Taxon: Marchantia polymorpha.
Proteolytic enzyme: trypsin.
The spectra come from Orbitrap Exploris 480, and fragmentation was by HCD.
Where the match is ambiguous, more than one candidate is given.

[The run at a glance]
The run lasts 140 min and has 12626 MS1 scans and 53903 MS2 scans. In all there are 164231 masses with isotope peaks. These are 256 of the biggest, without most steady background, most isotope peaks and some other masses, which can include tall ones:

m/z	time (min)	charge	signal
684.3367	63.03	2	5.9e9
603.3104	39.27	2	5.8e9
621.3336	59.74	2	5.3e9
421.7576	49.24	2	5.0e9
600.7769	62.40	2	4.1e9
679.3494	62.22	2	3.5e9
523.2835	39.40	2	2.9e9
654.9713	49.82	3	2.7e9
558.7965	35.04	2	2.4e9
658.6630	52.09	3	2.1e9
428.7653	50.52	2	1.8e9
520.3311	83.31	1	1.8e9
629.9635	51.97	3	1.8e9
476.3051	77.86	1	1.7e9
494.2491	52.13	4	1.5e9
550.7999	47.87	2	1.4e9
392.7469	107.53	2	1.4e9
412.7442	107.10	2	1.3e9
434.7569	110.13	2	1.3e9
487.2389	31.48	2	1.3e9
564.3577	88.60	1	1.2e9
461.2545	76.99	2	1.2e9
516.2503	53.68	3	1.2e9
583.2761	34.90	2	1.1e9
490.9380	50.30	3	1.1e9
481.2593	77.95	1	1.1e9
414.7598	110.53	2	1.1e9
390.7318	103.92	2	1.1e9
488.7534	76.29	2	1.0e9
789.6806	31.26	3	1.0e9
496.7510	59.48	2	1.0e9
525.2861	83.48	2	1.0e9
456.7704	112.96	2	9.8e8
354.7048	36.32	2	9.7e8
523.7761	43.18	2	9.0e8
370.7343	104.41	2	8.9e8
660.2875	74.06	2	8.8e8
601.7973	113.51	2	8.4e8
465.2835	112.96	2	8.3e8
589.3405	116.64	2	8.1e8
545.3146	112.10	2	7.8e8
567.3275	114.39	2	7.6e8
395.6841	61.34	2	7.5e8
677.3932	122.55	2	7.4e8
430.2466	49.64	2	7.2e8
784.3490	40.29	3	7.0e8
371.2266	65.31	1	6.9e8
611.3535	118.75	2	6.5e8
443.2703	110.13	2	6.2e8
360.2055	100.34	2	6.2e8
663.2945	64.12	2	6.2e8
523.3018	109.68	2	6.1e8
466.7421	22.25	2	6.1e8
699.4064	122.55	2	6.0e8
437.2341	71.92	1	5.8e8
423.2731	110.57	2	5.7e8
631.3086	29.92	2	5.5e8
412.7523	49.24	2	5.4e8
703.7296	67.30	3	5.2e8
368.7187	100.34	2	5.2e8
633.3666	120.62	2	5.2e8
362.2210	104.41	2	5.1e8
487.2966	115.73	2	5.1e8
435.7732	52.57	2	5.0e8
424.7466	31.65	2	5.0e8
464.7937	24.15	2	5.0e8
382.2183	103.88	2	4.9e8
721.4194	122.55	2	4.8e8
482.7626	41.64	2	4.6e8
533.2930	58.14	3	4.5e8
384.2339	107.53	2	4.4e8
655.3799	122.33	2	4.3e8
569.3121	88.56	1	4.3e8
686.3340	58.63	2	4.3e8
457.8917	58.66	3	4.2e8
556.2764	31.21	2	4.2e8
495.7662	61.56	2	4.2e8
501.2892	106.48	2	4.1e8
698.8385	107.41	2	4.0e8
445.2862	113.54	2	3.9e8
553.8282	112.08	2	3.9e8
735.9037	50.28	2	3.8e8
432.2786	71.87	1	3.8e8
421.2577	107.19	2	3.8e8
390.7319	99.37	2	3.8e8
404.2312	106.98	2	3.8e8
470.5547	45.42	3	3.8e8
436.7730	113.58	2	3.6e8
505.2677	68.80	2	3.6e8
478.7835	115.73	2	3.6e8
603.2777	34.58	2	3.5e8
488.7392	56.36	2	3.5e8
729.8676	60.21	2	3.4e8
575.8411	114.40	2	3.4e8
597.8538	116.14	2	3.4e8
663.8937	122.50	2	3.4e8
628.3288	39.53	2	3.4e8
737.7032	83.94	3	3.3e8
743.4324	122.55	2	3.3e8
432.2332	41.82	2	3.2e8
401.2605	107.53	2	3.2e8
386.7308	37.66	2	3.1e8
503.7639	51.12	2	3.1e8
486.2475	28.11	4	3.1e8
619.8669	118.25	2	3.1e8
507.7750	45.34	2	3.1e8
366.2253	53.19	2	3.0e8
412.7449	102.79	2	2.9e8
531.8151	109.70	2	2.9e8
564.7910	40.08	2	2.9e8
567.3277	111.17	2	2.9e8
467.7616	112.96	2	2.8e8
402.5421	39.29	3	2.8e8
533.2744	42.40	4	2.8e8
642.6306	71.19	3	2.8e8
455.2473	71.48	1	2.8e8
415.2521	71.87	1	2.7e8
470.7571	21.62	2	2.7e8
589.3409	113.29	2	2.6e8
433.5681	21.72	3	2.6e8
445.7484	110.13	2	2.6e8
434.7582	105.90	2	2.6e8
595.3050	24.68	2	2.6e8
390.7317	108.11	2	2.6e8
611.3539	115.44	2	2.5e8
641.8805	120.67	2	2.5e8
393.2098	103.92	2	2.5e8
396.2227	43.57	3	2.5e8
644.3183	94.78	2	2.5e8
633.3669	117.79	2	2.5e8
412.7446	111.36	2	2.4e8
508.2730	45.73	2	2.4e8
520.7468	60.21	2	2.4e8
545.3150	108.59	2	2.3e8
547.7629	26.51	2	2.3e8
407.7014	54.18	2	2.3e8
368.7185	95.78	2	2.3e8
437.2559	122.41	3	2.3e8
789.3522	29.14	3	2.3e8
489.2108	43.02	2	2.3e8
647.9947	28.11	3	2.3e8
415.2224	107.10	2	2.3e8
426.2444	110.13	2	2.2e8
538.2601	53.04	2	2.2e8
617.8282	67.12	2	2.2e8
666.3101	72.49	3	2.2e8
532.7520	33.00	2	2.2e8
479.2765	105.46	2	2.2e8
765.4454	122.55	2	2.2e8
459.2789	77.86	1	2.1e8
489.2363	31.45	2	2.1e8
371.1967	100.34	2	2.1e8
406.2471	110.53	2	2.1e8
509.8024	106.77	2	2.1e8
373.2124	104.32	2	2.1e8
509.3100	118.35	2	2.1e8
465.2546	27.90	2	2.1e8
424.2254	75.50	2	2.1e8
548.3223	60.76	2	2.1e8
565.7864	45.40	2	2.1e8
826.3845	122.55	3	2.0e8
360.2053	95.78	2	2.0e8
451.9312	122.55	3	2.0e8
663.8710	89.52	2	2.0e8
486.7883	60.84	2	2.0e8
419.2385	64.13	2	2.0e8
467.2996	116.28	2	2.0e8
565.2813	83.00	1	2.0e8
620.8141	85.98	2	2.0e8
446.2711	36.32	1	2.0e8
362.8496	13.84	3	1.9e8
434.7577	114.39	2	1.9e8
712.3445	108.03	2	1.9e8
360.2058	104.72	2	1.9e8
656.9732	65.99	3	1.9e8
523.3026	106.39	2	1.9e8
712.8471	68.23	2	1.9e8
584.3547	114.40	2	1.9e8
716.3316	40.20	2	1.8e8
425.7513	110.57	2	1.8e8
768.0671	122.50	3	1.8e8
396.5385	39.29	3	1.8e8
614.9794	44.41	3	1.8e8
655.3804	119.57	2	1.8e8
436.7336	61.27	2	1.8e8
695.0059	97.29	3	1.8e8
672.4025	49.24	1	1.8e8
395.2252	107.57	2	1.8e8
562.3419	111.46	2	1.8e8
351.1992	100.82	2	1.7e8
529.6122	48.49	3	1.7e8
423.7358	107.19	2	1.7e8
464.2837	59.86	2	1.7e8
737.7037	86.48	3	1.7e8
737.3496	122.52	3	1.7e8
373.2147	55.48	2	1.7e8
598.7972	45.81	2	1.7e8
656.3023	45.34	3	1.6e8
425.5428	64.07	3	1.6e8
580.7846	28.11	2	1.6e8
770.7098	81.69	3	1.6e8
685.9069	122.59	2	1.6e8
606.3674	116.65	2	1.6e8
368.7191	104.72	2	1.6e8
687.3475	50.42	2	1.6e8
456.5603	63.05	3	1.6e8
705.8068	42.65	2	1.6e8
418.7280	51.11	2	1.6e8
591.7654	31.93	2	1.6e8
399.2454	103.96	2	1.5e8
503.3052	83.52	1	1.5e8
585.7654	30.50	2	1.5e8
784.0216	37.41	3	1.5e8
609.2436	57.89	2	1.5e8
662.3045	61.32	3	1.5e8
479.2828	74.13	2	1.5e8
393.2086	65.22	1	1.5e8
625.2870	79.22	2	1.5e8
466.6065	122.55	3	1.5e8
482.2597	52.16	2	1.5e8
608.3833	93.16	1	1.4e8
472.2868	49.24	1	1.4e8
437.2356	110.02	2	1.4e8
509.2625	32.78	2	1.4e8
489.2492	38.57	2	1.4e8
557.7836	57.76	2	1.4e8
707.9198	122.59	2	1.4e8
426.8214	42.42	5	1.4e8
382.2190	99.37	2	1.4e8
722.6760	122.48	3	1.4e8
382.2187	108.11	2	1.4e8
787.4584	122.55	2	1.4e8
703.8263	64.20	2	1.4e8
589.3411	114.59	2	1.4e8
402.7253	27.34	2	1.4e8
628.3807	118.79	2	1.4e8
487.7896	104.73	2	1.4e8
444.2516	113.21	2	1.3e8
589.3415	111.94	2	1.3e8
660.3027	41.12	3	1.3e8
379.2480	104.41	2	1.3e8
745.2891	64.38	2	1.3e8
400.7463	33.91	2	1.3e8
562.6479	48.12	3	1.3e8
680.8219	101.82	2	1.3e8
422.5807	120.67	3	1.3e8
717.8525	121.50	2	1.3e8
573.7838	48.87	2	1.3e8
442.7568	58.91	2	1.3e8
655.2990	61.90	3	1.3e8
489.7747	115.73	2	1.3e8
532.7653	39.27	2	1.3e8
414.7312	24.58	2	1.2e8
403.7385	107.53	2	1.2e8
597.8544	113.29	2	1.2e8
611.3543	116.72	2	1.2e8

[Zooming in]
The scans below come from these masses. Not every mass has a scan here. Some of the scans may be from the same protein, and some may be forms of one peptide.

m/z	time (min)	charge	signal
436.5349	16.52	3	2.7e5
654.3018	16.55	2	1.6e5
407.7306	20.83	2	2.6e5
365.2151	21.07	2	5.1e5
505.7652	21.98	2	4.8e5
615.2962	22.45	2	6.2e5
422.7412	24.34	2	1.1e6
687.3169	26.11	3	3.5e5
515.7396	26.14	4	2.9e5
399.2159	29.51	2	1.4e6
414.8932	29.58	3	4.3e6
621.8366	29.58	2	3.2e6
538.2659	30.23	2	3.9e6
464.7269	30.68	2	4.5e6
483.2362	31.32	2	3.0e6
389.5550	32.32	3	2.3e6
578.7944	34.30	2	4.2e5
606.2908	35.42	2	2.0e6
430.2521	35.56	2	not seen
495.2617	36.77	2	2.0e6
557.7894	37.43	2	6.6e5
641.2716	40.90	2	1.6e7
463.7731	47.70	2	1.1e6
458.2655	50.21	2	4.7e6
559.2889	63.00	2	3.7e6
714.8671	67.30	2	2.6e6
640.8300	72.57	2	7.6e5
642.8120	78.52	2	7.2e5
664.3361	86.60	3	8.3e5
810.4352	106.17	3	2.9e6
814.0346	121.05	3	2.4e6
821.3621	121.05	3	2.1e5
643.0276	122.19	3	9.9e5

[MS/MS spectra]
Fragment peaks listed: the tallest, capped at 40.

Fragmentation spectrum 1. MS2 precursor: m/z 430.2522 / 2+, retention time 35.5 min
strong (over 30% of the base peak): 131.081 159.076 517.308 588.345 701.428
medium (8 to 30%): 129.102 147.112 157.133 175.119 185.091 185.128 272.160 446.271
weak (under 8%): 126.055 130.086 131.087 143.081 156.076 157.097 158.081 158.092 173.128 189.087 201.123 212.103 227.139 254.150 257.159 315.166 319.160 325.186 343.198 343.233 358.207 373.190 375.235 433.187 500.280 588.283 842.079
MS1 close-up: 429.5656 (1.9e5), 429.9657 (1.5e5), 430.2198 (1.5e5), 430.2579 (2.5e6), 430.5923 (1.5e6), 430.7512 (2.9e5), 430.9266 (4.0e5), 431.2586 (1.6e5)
Match: SALAAATVR
Reliability: 0.99
What each peak is: 175.119 = y1, 375.235 = y3, 446.271 = y4, 517.308 = y5, 588.345 = y6, 701.428 = y7, 159.076 = b2, 272.160 = b3, 343.198 = b4, 158.092 = y1-NH3, 257.159 = y2-NH3, 358.207 = y3-NH3, 500.280 = y5-NH3, 254.150 = b3-H2O, 325.186 = b4-H2O, 131.081 = a2, 143.081 = internal-AA, 157.133 = internal-AL-CO, 173.128 = internal-TV-CO, 185.128 = internal-AL, 201.123 = internal-TV, 315.166 = internal-AAAT

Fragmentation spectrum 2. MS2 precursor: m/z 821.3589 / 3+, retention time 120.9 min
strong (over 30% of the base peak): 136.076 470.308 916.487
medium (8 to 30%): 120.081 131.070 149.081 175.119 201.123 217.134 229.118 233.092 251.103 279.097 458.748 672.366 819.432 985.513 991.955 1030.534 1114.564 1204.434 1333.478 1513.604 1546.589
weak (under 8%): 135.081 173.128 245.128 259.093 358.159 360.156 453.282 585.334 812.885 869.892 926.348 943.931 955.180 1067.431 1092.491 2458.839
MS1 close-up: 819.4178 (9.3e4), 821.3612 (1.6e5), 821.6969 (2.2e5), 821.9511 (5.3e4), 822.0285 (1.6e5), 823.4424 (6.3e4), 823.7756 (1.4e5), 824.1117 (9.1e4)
Match: YDSNPFDVEDEVNPFSDPVVR and a sodium ion in place of a proton (+21.982 Da), position not fixed by the fragments
Reliability: 0.90
What each peak is: 175.119 = y1, 470.308 = y4, 585.334 = y5, 672.366 = y6, 819.432 = y7, 916.487 = y8, 458.748 = y8^2+, 1030.534 = y9, 869.892 = y15^2+, 991.955 = y17^2+, 1092.491 = y19^2+, 279.097 = b2, 1067.431 = b9, 1204.434 = b10, 1333.478 = b11, 1546.589 = b13, 453.282 = y4-NH3, 251.103 = a2, 201.123 = internal-VE-CO, 217.134 = internal-PF-CO, 229.118 = internal-VE, 245.128 = internal-PF, 360.156 = internal-PFD, 120.081 = imm F, 136.076 = imm Y

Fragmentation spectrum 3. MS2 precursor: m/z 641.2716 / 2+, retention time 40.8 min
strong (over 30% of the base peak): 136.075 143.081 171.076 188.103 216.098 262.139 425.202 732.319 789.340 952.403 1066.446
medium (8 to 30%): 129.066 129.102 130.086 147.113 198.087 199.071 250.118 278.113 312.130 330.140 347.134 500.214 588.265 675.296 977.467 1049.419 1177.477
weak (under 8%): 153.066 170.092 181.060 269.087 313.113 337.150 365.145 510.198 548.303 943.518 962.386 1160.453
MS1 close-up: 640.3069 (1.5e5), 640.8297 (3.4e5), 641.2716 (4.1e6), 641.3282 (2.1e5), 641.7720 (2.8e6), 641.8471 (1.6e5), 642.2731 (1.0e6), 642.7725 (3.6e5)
Match: NTNYGGSYYDK
Reliability: 0.99
What each peak is: 147.113 = y1, 262.139 = y2, 425.202 = y3, 588.265 = y4, 675.296 = y5, 732.319 = y6, 789.340 = y7, 952.403 = y8, 1066.446 = y9, 216.098 = b2, 330.140 = b3, 129.102 = y1-H2O, 130.086 = y1-NH3, 1049.419 = y9-NH3, 198.087 = b2-H2O, 199.071 = b2-NH3, 312.130 = b3-H2O, 313.113 = b3-NH3, 188.103 = a2, 250.118 = internal-NY-CO, 278.113 = internal-NY, 365.145 = internal-YGGS, 136.075 = imm Y

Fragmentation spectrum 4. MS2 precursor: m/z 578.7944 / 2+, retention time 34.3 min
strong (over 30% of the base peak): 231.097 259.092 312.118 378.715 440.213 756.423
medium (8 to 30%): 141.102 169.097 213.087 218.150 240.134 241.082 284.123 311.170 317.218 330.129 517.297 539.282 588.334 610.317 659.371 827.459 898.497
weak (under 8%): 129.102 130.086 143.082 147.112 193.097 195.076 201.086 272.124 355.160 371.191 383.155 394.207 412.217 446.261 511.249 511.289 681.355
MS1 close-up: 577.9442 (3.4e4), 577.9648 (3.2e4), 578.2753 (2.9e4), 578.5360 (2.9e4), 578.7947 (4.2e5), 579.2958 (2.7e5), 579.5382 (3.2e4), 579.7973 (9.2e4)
Match: EEAAPAAAEVAK
Reliability: 0.99
What each peak is: 147.112 = y1, 218.150 = y2, 317.218 = y3, 446.261 = y4, 517.297 = y5, 588.334 = y6, 659.371 = y7, 756.423 = y8, 378.715 = y8^2+, 827.459 = y9, 898.497 = y10, 259.092 = b2, 330.129 = b3, 129.102 = y1-H2O, 130.086 = y1-NH3, 241.082 = b2-H2O, 312.118 = b3-H2O, 383.155 = b4-H2O, 231.097 = a2, 141.102 = internal-AP-CO, 143.082 = internal-AA, 169.097 = internal-AP, 201.086 = internal-EA, 240.134 = internal-AAP, 272.124 = internal-EAA, 311.170 = internal-AAPA, 371.191 = internal-AAEV, 440.213 = internal-PAAAE, 539.282 = internal-PAAAEV

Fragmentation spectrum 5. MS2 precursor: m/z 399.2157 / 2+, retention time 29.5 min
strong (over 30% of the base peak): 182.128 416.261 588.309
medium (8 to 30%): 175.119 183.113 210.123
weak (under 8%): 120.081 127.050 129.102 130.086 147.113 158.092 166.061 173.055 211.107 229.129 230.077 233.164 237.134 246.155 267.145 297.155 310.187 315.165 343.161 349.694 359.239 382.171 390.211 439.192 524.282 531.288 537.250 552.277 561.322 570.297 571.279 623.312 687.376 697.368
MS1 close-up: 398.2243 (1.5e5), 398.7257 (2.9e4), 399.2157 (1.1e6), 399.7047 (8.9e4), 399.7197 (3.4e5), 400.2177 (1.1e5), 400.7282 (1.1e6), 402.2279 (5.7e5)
Match: (pyro)-QAAQGALR
Reliability: 0.60
Other possibilities: (pyro)-QAAQGLAR [0.25]
The order of two neighbouring residues is in doubt.
What each peak is, assuming the first: 175.119 = y1, 359.239 = y3, 416.261 = y4, 382.171 = b4, 439.192 = b5, 623.312 = b7, 158.092 = y1-NH3, 390.211 = prec-H2O^2+

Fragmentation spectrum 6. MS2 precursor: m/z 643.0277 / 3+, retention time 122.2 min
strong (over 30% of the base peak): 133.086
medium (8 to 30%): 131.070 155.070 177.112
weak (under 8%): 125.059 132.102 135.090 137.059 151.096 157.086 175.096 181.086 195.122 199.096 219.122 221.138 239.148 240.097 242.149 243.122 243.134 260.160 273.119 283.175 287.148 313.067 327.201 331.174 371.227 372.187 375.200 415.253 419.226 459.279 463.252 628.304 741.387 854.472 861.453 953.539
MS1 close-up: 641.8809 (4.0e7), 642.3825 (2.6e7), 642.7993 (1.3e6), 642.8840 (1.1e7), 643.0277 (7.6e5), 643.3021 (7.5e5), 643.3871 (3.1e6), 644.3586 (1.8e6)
Match: RVNEELLVLTEELLEK
Reliability: 0.90
What each peak is: 195.122 = y3^2+, 861.453 = y7, 628.304 = b5, 741.387 = b6, 854.472 = b7, 953.539 = b8, 371.227 = y3-H2O, 239.148 = b2-NH3, 419.226 = b7-NH3^2+

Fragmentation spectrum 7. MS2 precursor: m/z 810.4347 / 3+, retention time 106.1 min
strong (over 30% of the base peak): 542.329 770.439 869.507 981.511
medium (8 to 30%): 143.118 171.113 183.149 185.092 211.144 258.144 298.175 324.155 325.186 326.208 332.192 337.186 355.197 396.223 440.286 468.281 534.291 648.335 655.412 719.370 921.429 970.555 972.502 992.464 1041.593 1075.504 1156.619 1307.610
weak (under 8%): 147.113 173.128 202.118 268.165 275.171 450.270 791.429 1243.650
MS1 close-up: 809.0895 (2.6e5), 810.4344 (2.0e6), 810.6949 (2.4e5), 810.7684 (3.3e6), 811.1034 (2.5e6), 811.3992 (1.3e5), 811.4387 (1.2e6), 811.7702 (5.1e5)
Match: GLSPLPPEPLNASDATVDIPLGGAK
Reliability: 0.99
What each peak is: 147.113 = y1, 275.171 = y3, 332.192 = y4, 542.329 = y6, 655.412 = y7, 770.439 = y8, 869.507 = y9, 970.555 = y10, 1041.593 = y11, 1156.619 = y12, 1243.650 = y13, 981.511 = y20^2+, 171.113 = b2, 258.144 = b3, 355.197 = b4, 468.281 = b5, 791.429 = b8, 972.502 = y20-H2O^2+, 337.186 = b4-H2O, 450.270 = b5-H2O, 143.118 = a2, 440.286 = a5, 183.149 = internal-PL-CO, 185.092 = internal-SP, 211.144 = internal-PL, 268.165 = internal-PLG, 298.175 = internal-LSP, 324.155 = internal-PPE, 325.186 = internal-PLN, 396.223 = internal-PLNA, 534.291 = internal-PLPPE, 648.335 = internal-PPEPLN

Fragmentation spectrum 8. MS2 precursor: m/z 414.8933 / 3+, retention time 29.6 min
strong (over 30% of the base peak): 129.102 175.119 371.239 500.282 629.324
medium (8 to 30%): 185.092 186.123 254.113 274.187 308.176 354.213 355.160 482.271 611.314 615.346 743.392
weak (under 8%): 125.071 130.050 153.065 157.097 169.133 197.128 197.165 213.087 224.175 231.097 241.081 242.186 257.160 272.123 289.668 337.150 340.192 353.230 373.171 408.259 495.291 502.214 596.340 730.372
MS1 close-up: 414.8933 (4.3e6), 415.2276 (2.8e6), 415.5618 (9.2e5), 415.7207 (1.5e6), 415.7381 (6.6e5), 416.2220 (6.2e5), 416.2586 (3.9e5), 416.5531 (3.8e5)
Match: KLPSSTEEPVR
Reliability: 0.99
What each peak is: 175.119 = y1, 274.187 = y2, 371.239 = y3, 186.123 = y3^2+, 500.282 = y4, 629.324 = y5, 730.372 = y6, 242.186 = b2, 743.392 = b7, 353.230 = y3-H2O, 354.213 = y3-NH3, 482.271 = y4-H2O, 611.314 = y5-H2O, 224.175 = b2-H2O, 408.259 = b4-H2O, 495.291 = b5-H2O, 596.340 = b6-H2O, 157.097 = internal-PS-CO, 169.133 = internal-PV-CO, 185.092 = internal-PS, 197.128 = internal-PV, 213.087 = internal-TE-H2O, 231.097 = internal-TE, 254.113 = internal-PSS-H2O, 272.123 = internal-PSS, 373.171 = internal-PSST, 502.214 = internal-PSSTE

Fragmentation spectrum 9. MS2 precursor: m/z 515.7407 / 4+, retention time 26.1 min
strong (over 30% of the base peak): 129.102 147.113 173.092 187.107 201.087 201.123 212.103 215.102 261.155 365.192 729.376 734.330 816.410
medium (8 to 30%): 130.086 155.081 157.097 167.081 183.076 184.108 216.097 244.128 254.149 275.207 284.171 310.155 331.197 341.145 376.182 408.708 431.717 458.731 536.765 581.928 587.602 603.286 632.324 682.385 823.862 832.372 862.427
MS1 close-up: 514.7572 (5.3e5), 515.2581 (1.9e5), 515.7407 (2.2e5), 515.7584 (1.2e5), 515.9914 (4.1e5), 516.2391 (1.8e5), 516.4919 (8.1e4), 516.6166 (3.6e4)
Match: EAVPNENTDEVKDDKDNK
Reliability: 0.99
What each peak is: 147.113 = y1, 261.155 = y2, 376.182 = y3, 310.155 = y5^2+, 734.330 = y6, 862.427 = y7, 431.717 = y7^2+, 603.286 = y10^2+, 832.372 = y14^2+, 587.602 = y15^3+, 201.087 = b2, 129.102 = y1-H2O, 130.086 = y1-NH3, 244.128 = y2-NH3, 536.765 = y9-H2O^2+, 823.862 = y14-NH3^2+, 183.076 = b2-H2O, 173.092 = a2, 341.145 = internal-PNE
Further peaks fit a co-eluting peptide: DVSPAETPSK (2+, m/z 515.75): 215.102 = b2, 331.197 = y3, 632.324 = y6, 729.376 = y7, 816.410 = y8

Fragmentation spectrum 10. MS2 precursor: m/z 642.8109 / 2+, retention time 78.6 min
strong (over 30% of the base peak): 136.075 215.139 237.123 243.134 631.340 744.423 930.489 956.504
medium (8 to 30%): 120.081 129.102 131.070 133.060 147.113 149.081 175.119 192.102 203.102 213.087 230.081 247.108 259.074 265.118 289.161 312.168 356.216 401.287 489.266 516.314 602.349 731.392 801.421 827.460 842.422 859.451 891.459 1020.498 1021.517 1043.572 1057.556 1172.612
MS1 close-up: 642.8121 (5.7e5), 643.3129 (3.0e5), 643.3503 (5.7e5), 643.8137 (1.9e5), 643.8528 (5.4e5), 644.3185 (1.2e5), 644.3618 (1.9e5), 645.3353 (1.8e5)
Match: YTEM(ox)LDDIIR
Reliability: 0.99
What each peak is: 175.119 = y1, 401.287 = y3, 516.314 = y4, 631.340 = y5, 744.423 = y6, 891.459 = y7, 1020.498 = y8, 265.118 = b2, 827.460 = y7-CH4SO, 956.504 = y8-CH4SO, 1057.556 = y9-CH4SO, 247.108 = b2-H2O, 237.123 = a2, 136.075 = imm Y
Further peaks fit a co-eluting peptide: IELAQELDQVK (2+, m/z 643.35): 147.113 = y1, 243.134 = b2, 356.216 = b3, 489.266 = y4, 602.349 = y5, 731.392 = y6, 859.451 = y7, 930.489 = y8, 1043.572 = y9, 1172.612 = y10

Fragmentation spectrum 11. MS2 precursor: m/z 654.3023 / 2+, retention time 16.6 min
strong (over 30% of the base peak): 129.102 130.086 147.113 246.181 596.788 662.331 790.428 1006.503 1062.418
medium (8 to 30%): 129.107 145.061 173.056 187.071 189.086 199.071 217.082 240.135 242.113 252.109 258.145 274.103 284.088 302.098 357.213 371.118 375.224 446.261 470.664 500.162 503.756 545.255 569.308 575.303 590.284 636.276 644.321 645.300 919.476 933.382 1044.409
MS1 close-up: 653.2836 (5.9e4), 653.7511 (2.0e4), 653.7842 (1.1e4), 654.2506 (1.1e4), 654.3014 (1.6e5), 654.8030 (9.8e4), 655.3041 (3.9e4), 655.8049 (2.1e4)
Match: DGESEKSEAEVK
Reliability: 0.99
What each peak is: 147.113 = y1, 246.181 = y2, 375.224 = y3, 446.261 = y4, 575.303 = y5, 662.331 = y6, 790.428 = y7, 919.476 = y8, 1006.503 = y9, 503.756 = y9^2+, 596.788 = y11^2+, 173.056 = b2, 302.098 = b3, 933.382 = b9, 1062.418 = b10, 129.102 = y1-H2O, 130.086 = y1-NH3, 357.213 = y3-H2O, 644.321 = y6-H2O, 284.088 = b3-H2O, 371.118 = b4-H2O, 500.162 = b5-H2O, 1044.409 = b10-H2O, 145.061 = a2, 274.103 = a3, 645.300 = prec-H2O^2+, 187.071 = internal-GE, 189.086 = internal-ES-CO, 199.071 = internal-ES-H2O, 217.082 = internal-ES, 240.135 = internal-EK-H2O, 258.145 = internal-EK

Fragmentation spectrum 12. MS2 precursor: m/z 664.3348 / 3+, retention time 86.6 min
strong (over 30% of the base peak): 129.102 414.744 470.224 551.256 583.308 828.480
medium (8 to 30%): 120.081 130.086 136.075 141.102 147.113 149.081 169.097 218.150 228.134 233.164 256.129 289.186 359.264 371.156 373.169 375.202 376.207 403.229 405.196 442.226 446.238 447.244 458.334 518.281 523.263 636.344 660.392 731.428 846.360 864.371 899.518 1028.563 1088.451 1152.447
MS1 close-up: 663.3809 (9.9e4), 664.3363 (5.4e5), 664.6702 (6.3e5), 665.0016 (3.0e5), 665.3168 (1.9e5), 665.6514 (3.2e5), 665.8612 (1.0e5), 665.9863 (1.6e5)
Match: LNDTEFSGVEAPASDVIVK
Reliability: 0.99
What each peak is: 147.113 = y1, 359.264 = y3, 458.334 = y4, 660.392 = y6, 731.428 = y7, 828.480 = y8, 414.744 = y8^2+, 899.518 = y9, 1028.563 = y10, 636.344 = y13^2+, 228.134 = b2, 864.371 = b8, 129.102 = y1-H2O, 130.086 = y1-NH3, 846.360 = b8-H2O, 141.102 = internal-AP-CO, 169.097 = internal-AP, 256.129 = internal-PAS, 371.156 = internal-PASD, 373.169 = internal-SGVE, 470.224 = internal-PASDV, 583.308 = internal-PASDVI, 120.081 = imm F

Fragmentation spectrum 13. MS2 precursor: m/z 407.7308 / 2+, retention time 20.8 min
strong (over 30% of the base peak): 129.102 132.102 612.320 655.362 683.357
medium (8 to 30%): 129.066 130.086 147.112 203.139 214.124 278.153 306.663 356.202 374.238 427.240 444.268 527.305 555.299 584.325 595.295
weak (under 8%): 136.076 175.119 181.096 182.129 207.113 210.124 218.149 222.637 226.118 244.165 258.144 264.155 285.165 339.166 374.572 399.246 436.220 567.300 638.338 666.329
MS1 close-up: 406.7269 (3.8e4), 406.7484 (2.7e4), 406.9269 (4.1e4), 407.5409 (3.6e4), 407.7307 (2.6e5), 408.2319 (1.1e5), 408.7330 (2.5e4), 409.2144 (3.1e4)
Match: RQAAQGAL
Reliability: 0.99
What each peak is: 132.102 = y1, 203.139 = y2, 285.165 = b2, 356.202 = b3, 427.240 = b4, 214.124 = b4^2+, 555.299 = b5, 278.153 = b5^2+, 612.320 = b6, 306.663 = b6^2+, 683.357 = b7, 595.295 = b6-NH3, 666.329 = b7-NH3, 399.246 = a4, 527.305 = a5, 584.325 = a6, 655.362 = a7, 129.066 = internal-GA

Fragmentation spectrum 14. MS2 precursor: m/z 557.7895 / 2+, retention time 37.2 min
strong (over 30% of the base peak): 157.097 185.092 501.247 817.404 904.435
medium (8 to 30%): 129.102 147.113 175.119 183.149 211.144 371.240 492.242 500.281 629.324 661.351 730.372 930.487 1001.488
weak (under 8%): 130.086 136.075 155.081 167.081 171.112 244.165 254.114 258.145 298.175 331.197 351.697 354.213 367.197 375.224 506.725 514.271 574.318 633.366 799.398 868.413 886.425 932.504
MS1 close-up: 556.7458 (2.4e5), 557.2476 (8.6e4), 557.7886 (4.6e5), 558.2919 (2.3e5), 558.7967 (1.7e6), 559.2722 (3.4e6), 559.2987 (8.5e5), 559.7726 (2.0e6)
Against scan 8, this peptide measures about 128.09 Da lighter. The peaks in common include that scan's y1, y3, y4, y5 and y6.
Match: LPSSTEEPVR
Reliability: 0.99
What each peak is: 175.119 = y1, 371.240 = y3, 500.281 = y4, 629.324 = y5, 730.372 = y6, 817.404 = y7, 904.435 = y8, 1001.488 = y9, 501.247 = y9^2+, 211.144 = b2, 298.175 = b3, 354.213 = y3-NH3, 799.398 = y7-H2O, 886.425 = y8-H2O, 492.242 = y9-H2O^2+, 367.197 = b4-H2O, 183.149 = a2, 157.097 = internal-PS-CO, 167.081 = internal-PS-H2O, 185.092 = internal-PS

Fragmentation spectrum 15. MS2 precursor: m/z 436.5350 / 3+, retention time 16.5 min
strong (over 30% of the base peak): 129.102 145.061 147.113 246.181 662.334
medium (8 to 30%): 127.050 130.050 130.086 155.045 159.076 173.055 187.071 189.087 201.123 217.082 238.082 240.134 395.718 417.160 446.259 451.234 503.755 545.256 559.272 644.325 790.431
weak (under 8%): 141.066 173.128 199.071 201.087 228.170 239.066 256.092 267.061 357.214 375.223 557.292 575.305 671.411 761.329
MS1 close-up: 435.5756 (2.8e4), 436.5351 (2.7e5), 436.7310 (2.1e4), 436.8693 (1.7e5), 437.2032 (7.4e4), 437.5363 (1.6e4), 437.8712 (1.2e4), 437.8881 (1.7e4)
Same neutral mass as scan 11, in a different charge state and at about the same time. Recurring here: that scan's y1, y2, y3, y4, y5, y6, y7 and y9^2+.
Match: DGESEKSEAEVK
Reliability: 0.99
What each peak is: 147.113 = y1, 246.181 = y2, 375.223 = y3, 446.259 = y4, 575.305 = y5, 662.334 = y6, 790.431 = y7, 395.718 = y7^2+, 503.755 = y9^2+, 173.055 = b2, 129.102 = y1-H2O, 130.086 = y1-NH3, 228.170 = y2-H2O, 357.214 = y3-H2O, 557.292 = y5-H2O, 644.325 = y6-H2O, 451.234 = y8-H2O^2+, 559.272 = y10-H2O^2+, 155.045 = b2-H2O, 145.061 = a2, 159.076 = internal-GE-CO, 187.071 = internal-GE, 189.087 = internal-ES-CO, 199.071 = internal-ES-H2O, 201.087 = internal-EA, 217.082 = internal-ES, 417.160 = internal-SEAE

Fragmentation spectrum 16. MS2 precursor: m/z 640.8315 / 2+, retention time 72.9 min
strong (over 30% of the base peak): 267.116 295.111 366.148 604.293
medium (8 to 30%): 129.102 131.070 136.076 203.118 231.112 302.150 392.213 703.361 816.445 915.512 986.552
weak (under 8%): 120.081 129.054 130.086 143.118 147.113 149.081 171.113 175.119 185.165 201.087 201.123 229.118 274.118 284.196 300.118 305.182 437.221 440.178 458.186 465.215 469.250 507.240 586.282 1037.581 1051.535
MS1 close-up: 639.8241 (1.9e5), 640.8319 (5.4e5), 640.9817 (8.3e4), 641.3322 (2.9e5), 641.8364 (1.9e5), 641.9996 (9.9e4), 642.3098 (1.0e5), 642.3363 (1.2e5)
Match: M(ox)FAVLVPDSSAK
Reliability: 0.99
What each peak is: 147.113 = y1, 305.182 = y3, 392.213 = y4, 507.240 = y5, 604.293 = y6, 703.361 = y7, 816.445 = y8, 915.512 = y9, 986.552 = y10, 295.111 = b2, 366.148 = b3, 465.215 = b4, 129.102 = y1-H2O, 130.086 = y1-NH3, 201.123 = y2-NH3, 586.282 = y6-H2O, 231.112 = b2-CH4SO, 302.150 = b3-CH4SO, 267.116 = a2, 437.221 = a4, 143.118 = internal-AV-CO, 171.113 = internal-AV, 284.196 = internal-AVL, 300.118 = internal-PDS, 458.186 = internal-PDSSA, 120.081 = imm F

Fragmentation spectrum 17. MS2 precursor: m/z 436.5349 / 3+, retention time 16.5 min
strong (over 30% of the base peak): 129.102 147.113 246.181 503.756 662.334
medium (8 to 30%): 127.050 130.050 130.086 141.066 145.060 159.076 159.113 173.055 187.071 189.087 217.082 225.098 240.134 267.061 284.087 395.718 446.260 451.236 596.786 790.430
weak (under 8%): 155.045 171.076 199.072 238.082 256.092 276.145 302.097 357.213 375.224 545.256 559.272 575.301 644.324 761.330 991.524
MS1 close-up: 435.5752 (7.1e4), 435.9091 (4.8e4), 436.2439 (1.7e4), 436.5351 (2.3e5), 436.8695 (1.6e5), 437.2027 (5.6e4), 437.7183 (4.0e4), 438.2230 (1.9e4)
Same precursor as scan 15 and at about the same time. Shared peaks include that scan's y2, y3, y4, y5, y6, y7, y7^2+ and y9^2+.
Match: DGESEKSEAEVK
Reliability: 0.99
What each peak is: 147.113 = y1, 246.181 = y2, 375.224 = y3, 446.260 = y4, 575.301 = y5, 662.334 = y6, 790.430 = y7, 395.718 = y7^2+, 503.756 = y9^2+, 596.786 = y11^2+, 173.055 = b2, 302.097 = b3, 129.102 = y1-H2O, 130.086 = y1-NH3, 357.213 = y3-H2O, 644.324 = y6-H2O, 451.236 = y8-H2O^2+, 559.272 = y10-H2O^2+, 155.045 = b2-H2O, 284.087 = b3-H2O, 145.060 = a2, 159.076 = internal-GE-CO, 187.071 = internal-GE, 189.087 = internal-ES-CO, 199.072 = internal-ES-H2O, 217.082 = internal-ES

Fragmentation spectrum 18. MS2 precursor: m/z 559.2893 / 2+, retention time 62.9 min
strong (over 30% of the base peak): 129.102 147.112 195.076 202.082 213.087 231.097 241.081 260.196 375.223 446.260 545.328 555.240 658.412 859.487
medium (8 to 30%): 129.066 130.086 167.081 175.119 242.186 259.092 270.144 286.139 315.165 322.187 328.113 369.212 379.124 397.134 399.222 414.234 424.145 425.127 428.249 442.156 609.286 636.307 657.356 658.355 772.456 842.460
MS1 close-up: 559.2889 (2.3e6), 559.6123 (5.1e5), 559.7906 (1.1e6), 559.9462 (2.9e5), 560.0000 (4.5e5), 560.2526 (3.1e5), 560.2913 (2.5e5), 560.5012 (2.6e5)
Match: EESNLVADLK
Reliability: 0.99
What each peak is: 147.112 = y1, 260.196 = y2, 375.223 = y3, 446.260 = y4, 545.328 = y5, 658.412 = y6, 772.456 = y7, 859.487 = y8, 259.092 = b2, 129.102 = y1-H2O, 130.086 = y1-NH3, 242.186 = y2-H2O, 428.249 = y4-H2O, 842.460 = y8-NH3, 241.081 = b2-H2O, 328.113 = b3-H2O, 442.156 = b4-H2O, 555.240 = b5-H2O, 231.097 = a2, 202.082 = internal-SN, 286.139 = internal-VAD, 315.165 = internal-SNL, 399.222 = internal-LVAD, 414.234 = internal-SNLV

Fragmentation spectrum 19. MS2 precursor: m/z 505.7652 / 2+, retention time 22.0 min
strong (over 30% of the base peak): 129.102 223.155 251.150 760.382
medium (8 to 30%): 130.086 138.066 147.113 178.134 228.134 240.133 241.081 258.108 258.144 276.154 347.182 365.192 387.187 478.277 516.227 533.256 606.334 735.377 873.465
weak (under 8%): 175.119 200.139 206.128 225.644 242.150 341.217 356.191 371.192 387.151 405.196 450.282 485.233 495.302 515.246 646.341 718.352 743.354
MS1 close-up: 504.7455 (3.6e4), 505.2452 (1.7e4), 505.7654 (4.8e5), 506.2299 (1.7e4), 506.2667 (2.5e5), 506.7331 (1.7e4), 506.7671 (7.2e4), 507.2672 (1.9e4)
Match: HINIQEEK
Reliability: 0.99
What each peak is: 147.113 = y1, 276.154 = y2, 405.196 = y3, 533.256 = y4, 646.341 = y5, 760.382 = y6, 873.465 = y7, 251.150 = b2, 365.192 = b3, 478.277 = b4, 606.334 = b5, 735.377 = b6, 129.102 = y1-H2O, 130.086 = y1-NH3, 258.144 = y2-H2O, 387.187 = y3-H2O, 515.246 = y4-H2O, 516.227 = y4-NH3, 743.354 = y6-NH3, 347.182 = b3-H2O, 718.352 = b6-NH3, 223.155 = a2, 450.282 = a4, 200.139 = internal-IN-CO, 228.134 = internal-IN, 242.150 = internal-IQ, 258.108 = internal-QE, 341.217 = internal-INI, 356.191 = internal-NIQ, 371.192 = internal-IQE, 387.151 = internal-QEE, 485.233 = internal-NIQE

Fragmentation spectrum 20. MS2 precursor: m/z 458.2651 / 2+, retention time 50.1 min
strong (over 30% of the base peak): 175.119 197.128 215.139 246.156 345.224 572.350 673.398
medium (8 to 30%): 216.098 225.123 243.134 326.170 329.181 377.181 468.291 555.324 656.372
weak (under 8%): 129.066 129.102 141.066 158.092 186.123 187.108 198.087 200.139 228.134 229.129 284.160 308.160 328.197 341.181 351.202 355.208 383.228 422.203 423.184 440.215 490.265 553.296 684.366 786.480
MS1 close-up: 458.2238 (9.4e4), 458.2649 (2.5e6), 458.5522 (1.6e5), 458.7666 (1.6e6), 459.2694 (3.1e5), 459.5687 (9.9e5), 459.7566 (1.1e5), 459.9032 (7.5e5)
Match: ELTNIVAR
Reliability: 0.98
What each peak is: 175.119 = y1, 246.156 = y2, 345.224 = y3, 572.350 = y5, 673.398 = y6, 786.480 = y7, 243.134 = b2, 158.092 = y1-NH3, 229.129 = y2-NH3, 328.197 = y3-NH3, 555.324 = y5-NH3, 656.372 = y6-NH3, 225.123 = b2-H2O, 326.170 = b3-H2O, 440.215 = b4-H2O, 553.296 = b5-H2O, 215.139 = a2, 198.087 = internal-TN-H2O, 200.139 = internal-NI-CO, 216.098 = internal-TN, 228.134 = internal-NI, 329.181 = internal-LTN

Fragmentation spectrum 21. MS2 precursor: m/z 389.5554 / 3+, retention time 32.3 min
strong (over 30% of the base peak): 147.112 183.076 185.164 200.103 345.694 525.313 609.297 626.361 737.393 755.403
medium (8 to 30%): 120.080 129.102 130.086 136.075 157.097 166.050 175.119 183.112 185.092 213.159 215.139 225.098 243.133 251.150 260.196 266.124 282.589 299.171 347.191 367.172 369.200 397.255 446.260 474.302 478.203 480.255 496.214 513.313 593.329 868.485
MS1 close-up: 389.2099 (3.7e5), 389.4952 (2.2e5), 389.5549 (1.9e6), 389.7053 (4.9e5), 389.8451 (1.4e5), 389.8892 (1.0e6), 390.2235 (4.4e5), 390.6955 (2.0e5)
Match: AQVIETGAHIK
Reliability: 0.99
What each peak is: 147.112 = y1, 260.196 = y2, 397.255 = y3, 525.313 = y5, 626.361 = y6, 755.403 = y7, 868.485 = y8, 200.103 = b2, 299.171 = b3, 129.102 = y1-H2O, 130.086 = y1-NH3, 737.393 = y7-H2O, 369.200 = y7-H2O^2+, 183.076 = b2-NH3, 185.164 = internal-VI-CO, 213.159 = internal-VI, 215.139 = internal-IE-CO, 243.133 = internal-IE, 251.150 = internal-HI, 266.124 = internal-GAH, 367.172 = internal-TGAH

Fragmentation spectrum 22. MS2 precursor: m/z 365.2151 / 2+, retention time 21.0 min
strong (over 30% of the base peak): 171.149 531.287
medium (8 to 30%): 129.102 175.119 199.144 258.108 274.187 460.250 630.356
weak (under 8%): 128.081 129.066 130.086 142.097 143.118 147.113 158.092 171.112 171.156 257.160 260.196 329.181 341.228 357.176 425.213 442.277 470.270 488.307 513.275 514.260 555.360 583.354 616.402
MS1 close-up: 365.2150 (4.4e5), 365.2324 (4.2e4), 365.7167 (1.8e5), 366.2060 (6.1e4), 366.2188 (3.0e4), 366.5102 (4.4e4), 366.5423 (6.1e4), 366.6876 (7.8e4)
Match: VVAGEVR
Reliability: 0.99
What each peak is: 175.119 = y1, 274.187 = y2, 460.250 = y4, 531.287 = y5, 630.356 = y6, 199.144 = b2, 158.092 = y1-NH3, 257.160 = y2-NH3, 513.275 = y5-H2O, 514.260 = y5-NH3, 171.149 = a2, 129.066 = internal-AG, 143.118 = internal-VA-CO, 171.112 = internal-VA, 258.108 = internal-AGE, 357.176 = internal-VAGE

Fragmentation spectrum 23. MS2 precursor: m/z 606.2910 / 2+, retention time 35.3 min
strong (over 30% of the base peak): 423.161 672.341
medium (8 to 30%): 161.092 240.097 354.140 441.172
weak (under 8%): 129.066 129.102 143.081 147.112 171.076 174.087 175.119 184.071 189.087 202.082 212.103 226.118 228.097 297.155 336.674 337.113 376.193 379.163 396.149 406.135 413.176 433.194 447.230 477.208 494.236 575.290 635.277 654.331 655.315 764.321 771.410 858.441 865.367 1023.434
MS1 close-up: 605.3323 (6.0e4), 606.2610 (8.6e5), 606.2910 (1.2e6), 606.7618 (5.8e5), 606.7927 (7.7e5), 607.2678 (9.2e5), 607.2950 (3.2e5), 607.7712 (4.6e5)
Match: (pyro)-QQNSVPQANSR
Reliability: 0.99
What each peak is: 175.119 = y1, 376.193 = y3, 447.230 = y4, 575.290 = y5, 672.341 = y6, 336.674 = y6^2+, 771.410 = y7, 858.441 = y8, 240.097 = b2, 354.140 = b3, 441.172 = b4, 654.331 = y6-H2O, 655.315 = y6-NH3, 337.113 = b3-NH3, 423.161 = b4-H2O, 212.103 = a2, 413.176 = a4, 174.087 = internal-NS-CO, 184.071 = internal-NS-H2O, 202.082 = internal-NS, 226.118 = internal-PQ, 297.155 = internal-PQA

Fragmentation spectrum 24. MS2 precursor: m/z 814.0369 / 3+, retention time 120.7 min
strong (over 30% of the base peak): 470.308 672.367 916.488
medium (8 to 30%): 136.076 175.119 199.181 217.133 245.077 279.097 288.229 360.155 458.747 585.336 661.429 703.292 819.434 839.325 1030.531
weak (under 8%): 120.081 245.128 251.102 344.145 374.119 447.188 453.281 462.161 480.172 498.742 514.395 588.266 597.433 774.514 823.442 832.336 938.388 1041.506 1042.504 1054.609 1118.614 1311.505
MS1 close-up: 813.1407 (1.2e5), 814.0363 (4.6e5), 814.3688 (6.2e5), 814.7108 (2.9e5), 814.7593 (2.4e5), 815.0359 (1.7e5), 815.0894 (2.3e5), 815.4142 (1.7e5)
Against scan 2, the neutral mass is about 21.97 Da lighter. The peaks in common include scan 2's y1, y4, y5, y6, y7, y8, y8^2+ and y9. Moved by the same mass: scan 2's b11 to 1311.505.
Match: YDSNPFDVEDEVNPFSDPVVR
Reliability: 0.99
What each peak is: 175.119 = y1, 470.308 = y4, 585.336 = y5, 672.367 = y6, 819.434 = y7, 916.488 = y8, 458.747 = y8^2+, 1030.531 = y9, 279.097 = b2, 480.172 = b4, 839.325 = b7, 938.388 = b8, 1311.505 = b11, 453.281 = y4-NH3, 462.161 = b4-H2O, 251.102 = a2, 217.133 = internal-PF-CO, 245.077 = internal-ED, 245.128 = internal-PF, 344.145 = internal-DVE, 360.155 = internal-PFD, 374.119 = internal-EDE, 447.188 = internal-PFSD, 588.266 = internal-PFDVE, 703.292 = internal-PFDVED, 120.081 = imm F, 136.076 = imm Y

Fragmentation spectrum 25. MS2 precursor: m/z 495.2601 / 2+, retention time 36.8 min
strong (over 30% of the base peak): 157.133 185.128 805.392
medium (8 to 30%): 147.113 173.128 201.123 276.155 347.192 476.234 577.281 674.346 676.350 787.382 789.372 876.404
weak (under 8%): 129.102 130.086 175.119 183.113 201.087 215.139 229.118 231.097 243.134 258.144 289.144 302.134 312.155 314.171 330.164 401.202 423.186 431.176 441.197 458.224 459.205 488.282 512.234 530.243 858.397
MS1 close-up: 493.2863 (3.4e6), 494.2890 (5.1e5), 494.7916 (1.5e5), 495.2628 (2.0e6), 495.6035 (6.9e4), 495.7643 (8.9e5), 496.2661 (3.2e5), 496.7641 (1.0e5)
Match: ALEVTEAEK
Reliability: 0.99
What each peak is: 147.113 = y1, 276.155 = y2, 347.192 = y3, 476.234 = y4, 577.281 = y5, 289.144 = y5^2+, 676.350 = y6, 805.392 = y7, 185.128 = b2, 314.171 = b3, 129.102 = y1-H2O, 130.086 = y1-NH3, 258.144 = y2-H2O, 330.164 = y3-NH3, 458.224 = y4-H2O, 459.205 = y4-NH3, 787.382 = y7-H2O, 157.133 = a2, 201.087 = internal-EA, 215.139 = internal-LE-CO, 229.118 = internal-EV, 231.097 = internal-TE, 243.134 = internal-LE, 302.134 = internal-TEA, 401.202 = internal-VTEA, 431.176 = internal-TEAE
Further peaks fit a co-eluting peptide: ISDGEALER (2+, m/z 495.25): 175.119 = y1, 201.123 = b2, 488.282 = y4, 674.346 = y6, 789.372 = y7, 876.404 = y8

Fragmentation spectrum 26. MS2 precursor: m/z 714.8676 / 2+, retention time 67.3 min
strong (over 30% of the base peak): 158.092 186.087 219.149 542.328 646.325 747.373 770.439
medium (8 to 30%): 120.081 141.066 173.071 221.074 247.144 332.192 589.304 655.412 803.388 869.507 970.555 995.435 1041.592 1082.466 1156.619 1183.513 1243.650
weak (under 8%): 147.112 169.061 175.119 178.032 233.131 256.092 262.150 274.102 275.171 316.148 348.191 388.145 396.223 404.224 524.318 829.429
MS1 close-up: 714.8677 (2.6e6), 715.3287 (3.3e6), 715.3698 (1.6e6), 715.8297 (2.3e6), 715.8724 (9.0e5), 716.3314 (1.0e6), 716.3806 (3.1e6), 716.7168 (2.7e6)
Compared with scan 7, this peptide measures about 1000.56 Da lighter. The peaks in common include scan 7's y6, y7, y8, y9, y10, y11, y12 and y13.
Match: NASDATVDIPLGGAK
Reliability: 0.99
What each peak is: 147.112 = y1, 275.171 = y3, 332.192 = y4, 542.328 = y6, 655.412 = y7, 770.439 = y8, 869.507 = y9, 970.555 = y10, 1041.592 = y11, 1156.619 = y12, 1243.650 = y13, 186.087 = b2, 388.145 = b4, 169.061 = b2-NH3, 256.092 = b3-NH3, 158.092 = a2, 274.102 = internal-ASD, 316.148 = internal-TVD, 396.223 = internal-PLGGA

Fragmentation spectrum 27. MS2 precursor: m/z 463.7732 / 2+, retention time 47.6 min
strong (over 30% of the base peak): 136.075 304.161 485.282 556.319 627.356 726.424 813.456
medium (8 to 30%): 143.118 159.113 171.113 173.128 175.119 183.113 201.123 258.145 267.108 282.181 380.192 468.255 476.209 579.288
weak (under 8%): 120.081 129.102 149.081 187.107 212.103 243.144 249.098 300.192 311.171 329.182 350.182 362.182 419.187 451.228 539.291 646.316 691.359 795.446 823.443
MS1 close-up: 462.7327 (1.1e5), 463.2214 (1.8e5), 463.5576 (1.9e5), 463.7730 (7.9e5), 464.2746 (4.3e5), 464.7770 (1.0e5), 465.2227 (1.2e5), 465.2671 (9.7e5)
Match: ISVAAPNVR
Reliability: 0.99
What each peak is: 175.119 = y1, 485.282 = y4, 243.144 = y4^2+, 556.319 = y5, 627.356 = y6, 726.424 = y7, 813.456 = y8, 201.123 = b2, 300.192 = b3, 468.255 = y4-NH3, 539.291 = y5-NH3, 795.446 = y8-H2O, 183.113 = b2-H2O, 282.181 = b3-H2O, 173.128 = a2, 143.118 = internal-VA-CO, 159.113 = internal-SV-CO, 171.113 = internal-VA, 187.107 = internal-SV, 212.103 = internal-PN, 258.145 = internal-SVA, 311.171 = internal-PNV, 329.182 = internal-SVAA

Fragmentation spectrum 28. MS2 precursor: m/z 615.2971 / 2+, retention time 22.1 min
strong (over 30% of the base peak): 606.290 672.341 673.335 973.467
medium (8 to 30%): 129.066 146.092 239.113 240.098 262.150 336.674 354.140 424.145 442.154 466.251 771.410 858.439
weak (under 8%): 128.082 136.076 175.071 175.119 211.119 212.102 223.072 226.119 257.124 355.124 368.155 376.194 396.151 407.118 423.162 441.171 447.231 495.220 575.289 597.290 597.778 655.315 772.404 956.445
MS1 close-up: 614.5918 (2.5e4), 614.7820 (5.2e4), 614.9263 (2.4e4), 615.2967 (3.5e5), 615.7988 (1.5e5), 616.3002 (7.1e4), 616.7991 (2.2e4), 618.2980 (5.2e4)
Against scan 23, the neutral mass is about 18.01 Da heavier. The peaks in common include that scan's y1, y3, y4, y5, y6, y6^2+, y7 and y8.
Match: QQN(deam)SVPQANSR
Reliability: 0.99
What each peak is: 175.119 = y1, 262.150 = y2, 376.194 = y3, 447.231 = y4, 575.289 = y5, 672.341 = y6, 336.674 = y6^2+, 771.410 = y7, 858.439 = y8, 973.467 = y9, 257.124 = b2, 956.445 = y9-NH3, 239.113 = b2-H2O, 240.098 = b2-NH3, 354.140 = b3-H2O, 355.124 = b3-NH3, 441.171 = b4-H2O, 442.154 = b4-NH3, 606.290 = prec-H2O^2+, 226.119 = internal-PQ

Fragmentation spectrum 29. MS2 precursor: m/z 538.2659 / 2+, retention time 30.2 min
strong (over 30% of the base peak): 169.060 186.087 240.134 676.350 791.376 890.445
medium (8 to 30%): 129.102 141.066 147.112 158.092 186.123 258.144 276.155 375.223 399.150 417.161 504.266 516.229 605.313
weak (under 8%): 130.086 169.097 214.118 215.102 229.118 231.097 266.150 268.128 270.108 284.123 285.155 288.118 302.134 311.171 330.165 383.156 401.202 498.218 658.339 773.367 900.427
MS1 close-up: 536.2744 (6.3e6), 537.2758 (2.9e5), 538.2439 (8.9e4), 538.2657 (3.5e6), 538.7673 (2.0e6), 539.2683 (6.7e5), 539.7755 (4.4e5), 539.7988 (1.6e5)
Match: ANVDATEVEK
Reliability: 0.99
What each peak is: 147.112 = y1, 276.155 = y2, 375.223 = y3, 504.266 = y4, 605.313 = y5, 676.350 = y6, 791.376 = y7, 890.445 = y8, 186.087 = b2, 285.155 = b3, 129.102 = y1-H2O, 130.086 = y1-NH3, 258.144 = y2-H2O, 658.339 = y6-H2O, 330.165 = y6-NH3^2+, 773.367 = y7-H2O, 169.060 = b2-NH3, 268.128 = b3-NH3, 383.156 = b4-NH3, 158.092 = a2, 186.123 = internal-NV-CO, 214.118 = internal-NV, 215.102 = internal-VD, 229.118 = internal-EV, 231.097 = internal-TE, 270.108 = internal-DAT-H2O, 284.123 = internal-ATE-H2O, 288.118 = internal-DAT, 302.134 = internal-ATE, 401.202 = internal-ATEV, 417.161 = internal-DATE

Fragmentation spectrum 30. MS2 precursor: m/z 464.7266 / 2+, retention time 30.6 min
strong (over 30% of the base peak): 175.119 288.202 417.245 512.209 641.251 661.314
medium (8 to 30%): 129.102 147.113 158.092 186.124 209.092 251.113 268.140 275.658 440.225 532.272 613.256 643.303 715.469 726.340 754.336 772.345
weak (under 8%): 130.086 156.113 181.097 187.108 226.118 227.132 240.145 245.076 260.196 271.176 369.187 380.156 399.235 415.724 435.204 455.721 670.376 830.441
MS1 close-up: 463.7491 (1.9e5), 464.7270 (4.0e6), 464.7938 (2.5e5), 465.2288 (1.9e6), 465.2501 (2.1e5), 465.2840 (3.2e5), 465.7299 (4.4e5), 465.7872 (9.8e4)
Match: (pyro)-QREDELR
Reliability: 0.99
What each peak is: 175.119 = y1, 288.202 = y2, 417.245 = y3, 532.272 = y4, 661.314 = y5, 268.140 = b2, 512.209 = b4, 641.251 = b5, 754.336 = b6, 158.092 = y1-NH3, 271.176 = y2-NH3, 399.235 = y3-H2O, 643.303 = y5-H2O, 251.113 = b2-NH3, 380.156 = b3-NH3, 240.145 = a2, 369.187 = a3, 613.256 = a5, 726.340 = a6, 455.721 = prec-H2O^2+, 245.076 = internal-ED

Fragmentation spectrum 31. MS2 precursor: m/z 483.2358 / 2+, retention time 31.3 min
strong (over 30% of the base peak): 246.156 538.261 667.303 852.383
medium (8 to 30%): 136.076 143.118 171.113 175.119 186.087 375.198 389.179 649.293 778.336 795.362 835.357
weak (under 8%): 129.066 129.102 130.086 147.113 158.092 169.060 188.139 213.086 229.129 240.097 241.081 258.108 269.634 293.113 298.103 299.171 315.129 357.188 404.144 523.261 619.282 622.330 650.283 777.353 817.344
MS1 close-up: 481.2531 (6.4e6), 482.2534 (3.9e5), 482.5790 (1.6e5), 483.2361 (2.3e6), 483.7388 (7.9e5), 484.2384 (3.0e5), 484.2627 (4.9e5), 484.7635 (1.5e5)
Match: LGQEYEAR
Reliability: 0.99
What each peak is: 175.119 = y1, 246.156 = y2, 375.198 = y3, 538.261 = y4, 269.634 = y4^2+, 667.303 = y5, 795.362 = y6, 852.383 = y7, 171.113 = b2, 299.171 = b3, 158.092 = y1-NH3, 229.129 = y2-NH3, 357.188 = y3-H2O, 649.293 = y5-H2O, 650.283 = y5-NH3, 777.353 = y6-H2O, 778.336 = y6-NH3, 389.179 = y6-H2O^2+, 835.357 = y7-NH3, 143.118 = a2, 186.087 = internal-GQ, 240.097 = internal-QE-H2O, 258.108 = internal-QE, 293.113 = internal-EY, 315.129 = internal-GQE, 136.076 = imm Y

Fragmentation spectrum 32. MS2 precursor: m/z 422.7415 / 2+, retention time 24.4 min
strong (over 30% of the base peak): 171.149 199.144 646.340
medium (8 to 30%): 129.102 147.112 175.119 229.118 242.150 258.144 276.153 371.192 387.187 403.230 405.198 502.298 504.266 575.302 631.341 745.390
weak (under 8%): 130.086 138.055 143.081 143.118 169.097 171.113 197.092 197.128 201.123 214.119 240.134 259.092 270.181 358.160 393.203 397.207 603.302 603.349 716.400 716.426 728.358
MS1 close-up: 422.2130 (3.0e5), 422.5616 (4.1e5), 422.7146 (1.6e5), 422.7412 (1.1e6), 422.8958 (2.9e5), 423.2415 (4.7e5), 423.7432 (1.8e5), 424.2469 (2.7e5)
Match: VVAAVEEK
Reliability: 0.99
What each peak is: 147.112 = y1, 276.153 = y2, 405.198 = y3, 504.266 = y4, 575.302 = y5, 646.340 = y6, 199.144 = b2, 270.181 = b3, 129.102 = y1-H2O, 130.086 = y1-NH3, 258.144 = y2-H2O, 387.187 = y3-H2O, 171.149 = a2, 143.081 = internal-AA, 143.118 = internal-VA-CO, 171.113 = internal-VA, 201.123 = internal-VE-CO, 229.118 = internal-VE, 242.150 = internal-VAA, 259.092 = internal-EE, 358.160 = internal-VEE, 371.192 = internal-AAVE

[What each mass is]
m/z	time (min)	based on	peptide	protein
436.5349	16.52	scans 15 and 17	DGESEKSEAEVK	Uncharacterized protein (A0A176WTT7)
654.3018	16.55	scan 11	DGESEKSEAEVK	Uncharacterized protein (A0A176WTT7)
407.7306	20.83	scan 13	RQAAQGAL	Secretory carrier-associated membrane protein (A0A2R6WV43)
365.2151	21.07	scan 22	VVAGEVR	Uncharacterized protein (A0A176WTT7)
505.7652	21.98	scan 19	HINIQEEK	Uncharacterized protein (A0A176WTT7)
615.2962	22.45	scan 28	QQN(deam)SVPQANSR	Secretory carrier-associated membrane protein (A0A2R6WV43)
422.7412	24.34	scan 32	VVAAVEEK	CRAL-TRIO domain-containing protein (A0A176WI20)
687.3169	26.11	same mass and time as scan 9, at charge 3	EAVPNENTDEVKDDKDNK	Uncharacterized protein (A0A176WTT7)
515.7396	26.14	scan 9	EAVPNENTDEVKDDKDNK	Uncharacterized protein (A0A176WTT7)
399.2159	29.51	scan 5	(pyro)-QAAQGALR (uncertain)	Secretory carrier-associated membrane protein (A0A2R6WV43), if the peptide is right
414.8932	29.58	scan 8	KLPSSTEEPVR	CRAL-TRIO domain-containing protein (A0A176WI20)
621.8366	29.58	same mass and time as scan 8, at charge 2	KLPSSTEEPVR	CRAL-TRIO domain-containing protein (A0A176WI20)
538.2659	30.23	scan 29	ANVDATEVEK	DUF647 domain-containing protein (A0A176VFG0)
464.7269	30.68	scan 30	(pyro)-QREDELR	Secretory carrier-associated membrane protein (A0A2R6WV43)
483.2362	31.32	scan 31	LGQEYEAR	Uncharacterized protein (A0A176WTT7)
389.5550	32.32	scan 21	AQVIETGAHIK	Uncharacterized protein (A0A176WTT7)
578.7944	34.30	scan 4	EEAAPAAAEVAK	CRAL-TRIO domain-containing protein (A0A176WI20)
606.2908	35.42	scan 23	(pyro)-QQNSVPQANSR	Secretory carrier-associated membrane protein (A0A2R6WV43)
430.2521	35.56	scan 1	SALAAATVR	Uncharacterized protein (A0A176WTT7)
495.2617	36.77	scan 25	ALEVTEAEK	Uncharacterized protein (A0A176WTT7)
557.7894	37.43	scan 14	LPSSTEEPVR	CRAL-TRIO domain-containing protein (A0A176WI20)
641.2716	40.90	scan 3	NTNYGGSYYDK	Secretory carrier-associated membrane protein (A0A2R6WV43)
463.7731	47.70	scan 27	ISVAAPNVR	DUF647 domain-containing protein (A0A176VFG0)
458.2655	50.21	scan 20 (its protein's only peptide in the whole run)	ELTNIVAR	Phospholipid-transporting ATPase (A0A176VVT2) (rests on one peptide)
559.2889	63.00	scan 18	EESNLVADLK	CRAL-TRIO domain-containing protein (A0A176WI20)
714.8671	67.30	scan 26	NASDATVDIPLGGAK	Secretory carrier-associated membrane protein (A0A2R6WV43)
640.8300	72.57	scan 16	M(ox)FAVLVPDSSAK	BRO1 domain-containing protein (A0AAF6B155)
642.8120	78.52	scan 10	YTEM(ox)LDDIIR	BRO1 domain-containing protein (A0AAF6B155)
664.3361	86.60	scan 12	LNDTEFSGVEAPASDVIVK	CRAL-TRIO domain-containing protein (A0A176WI20)
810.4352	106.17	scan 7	GLSPLPPEPLNASDATVDIPLGGAK	Secretory carrier-associated membrane protein (A0A2R6WV43)
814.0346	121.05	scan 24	YDSNPFDVEDEVNPFSDPVVR	Secretory carrier-associated membrane protein (A0A2R6WV43)
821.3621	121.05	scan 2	YDSNPFDVEDEVNPFSDPVVR + a sodium ion in place of a proton (+21.982 Da) (site open)	Secretory carrier-associated membrane protein (A0A2R6WV43)
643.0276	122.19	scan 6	RVNEELLVLTEELLEK	BRO1 domain-containing protein (A0AAF6B155)

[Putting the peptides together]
- Scans 1, 9, 11, 15, 17, 19, 21, 22, 25 and 31: 8 peptides of Uncharacterized protein (AXG93_1154s1460, A0A176WTT7). These scans cover residues 362-377, 395-411, 571-582, 593-600, 624-634 and 665-682 of its 706 residues.
- Scans 2, 3, 7, 13, 23, 24, 26, 28 and 30: 7 peptides of Secretory carrier-associated membrane protein (MARPO_0055s0011, A0A2R6WV43). These scans cover residues 5-25, 32-78, 89-95 and 302-309 of its 313 residues. Scan 5 may belong here too.
- Scans 4, 8, 12, 14, 18 and 32: 6 peptides of CRAL-TRIO domain-containing protein (AXG93_1838s1060, A0A176WI20). These scans cover residues 86-95, 193-200, 288-299, 543-561 and 613-623 of its 666 residues.
- Scans 6, 10 and 16: 3 peptides of BRO1 domain-containing protein (Mp_3g15580, A0AAF6B155). These scans cover residues 363-374, 379-388 and 455-470 of its 894 residues.
- Scans 27 and 29: 2 peptides of DUF647 domain-containing protein (AXG93_625s1260, A0A176VFG0). These scans cover residues 96-114 of its 560 residues.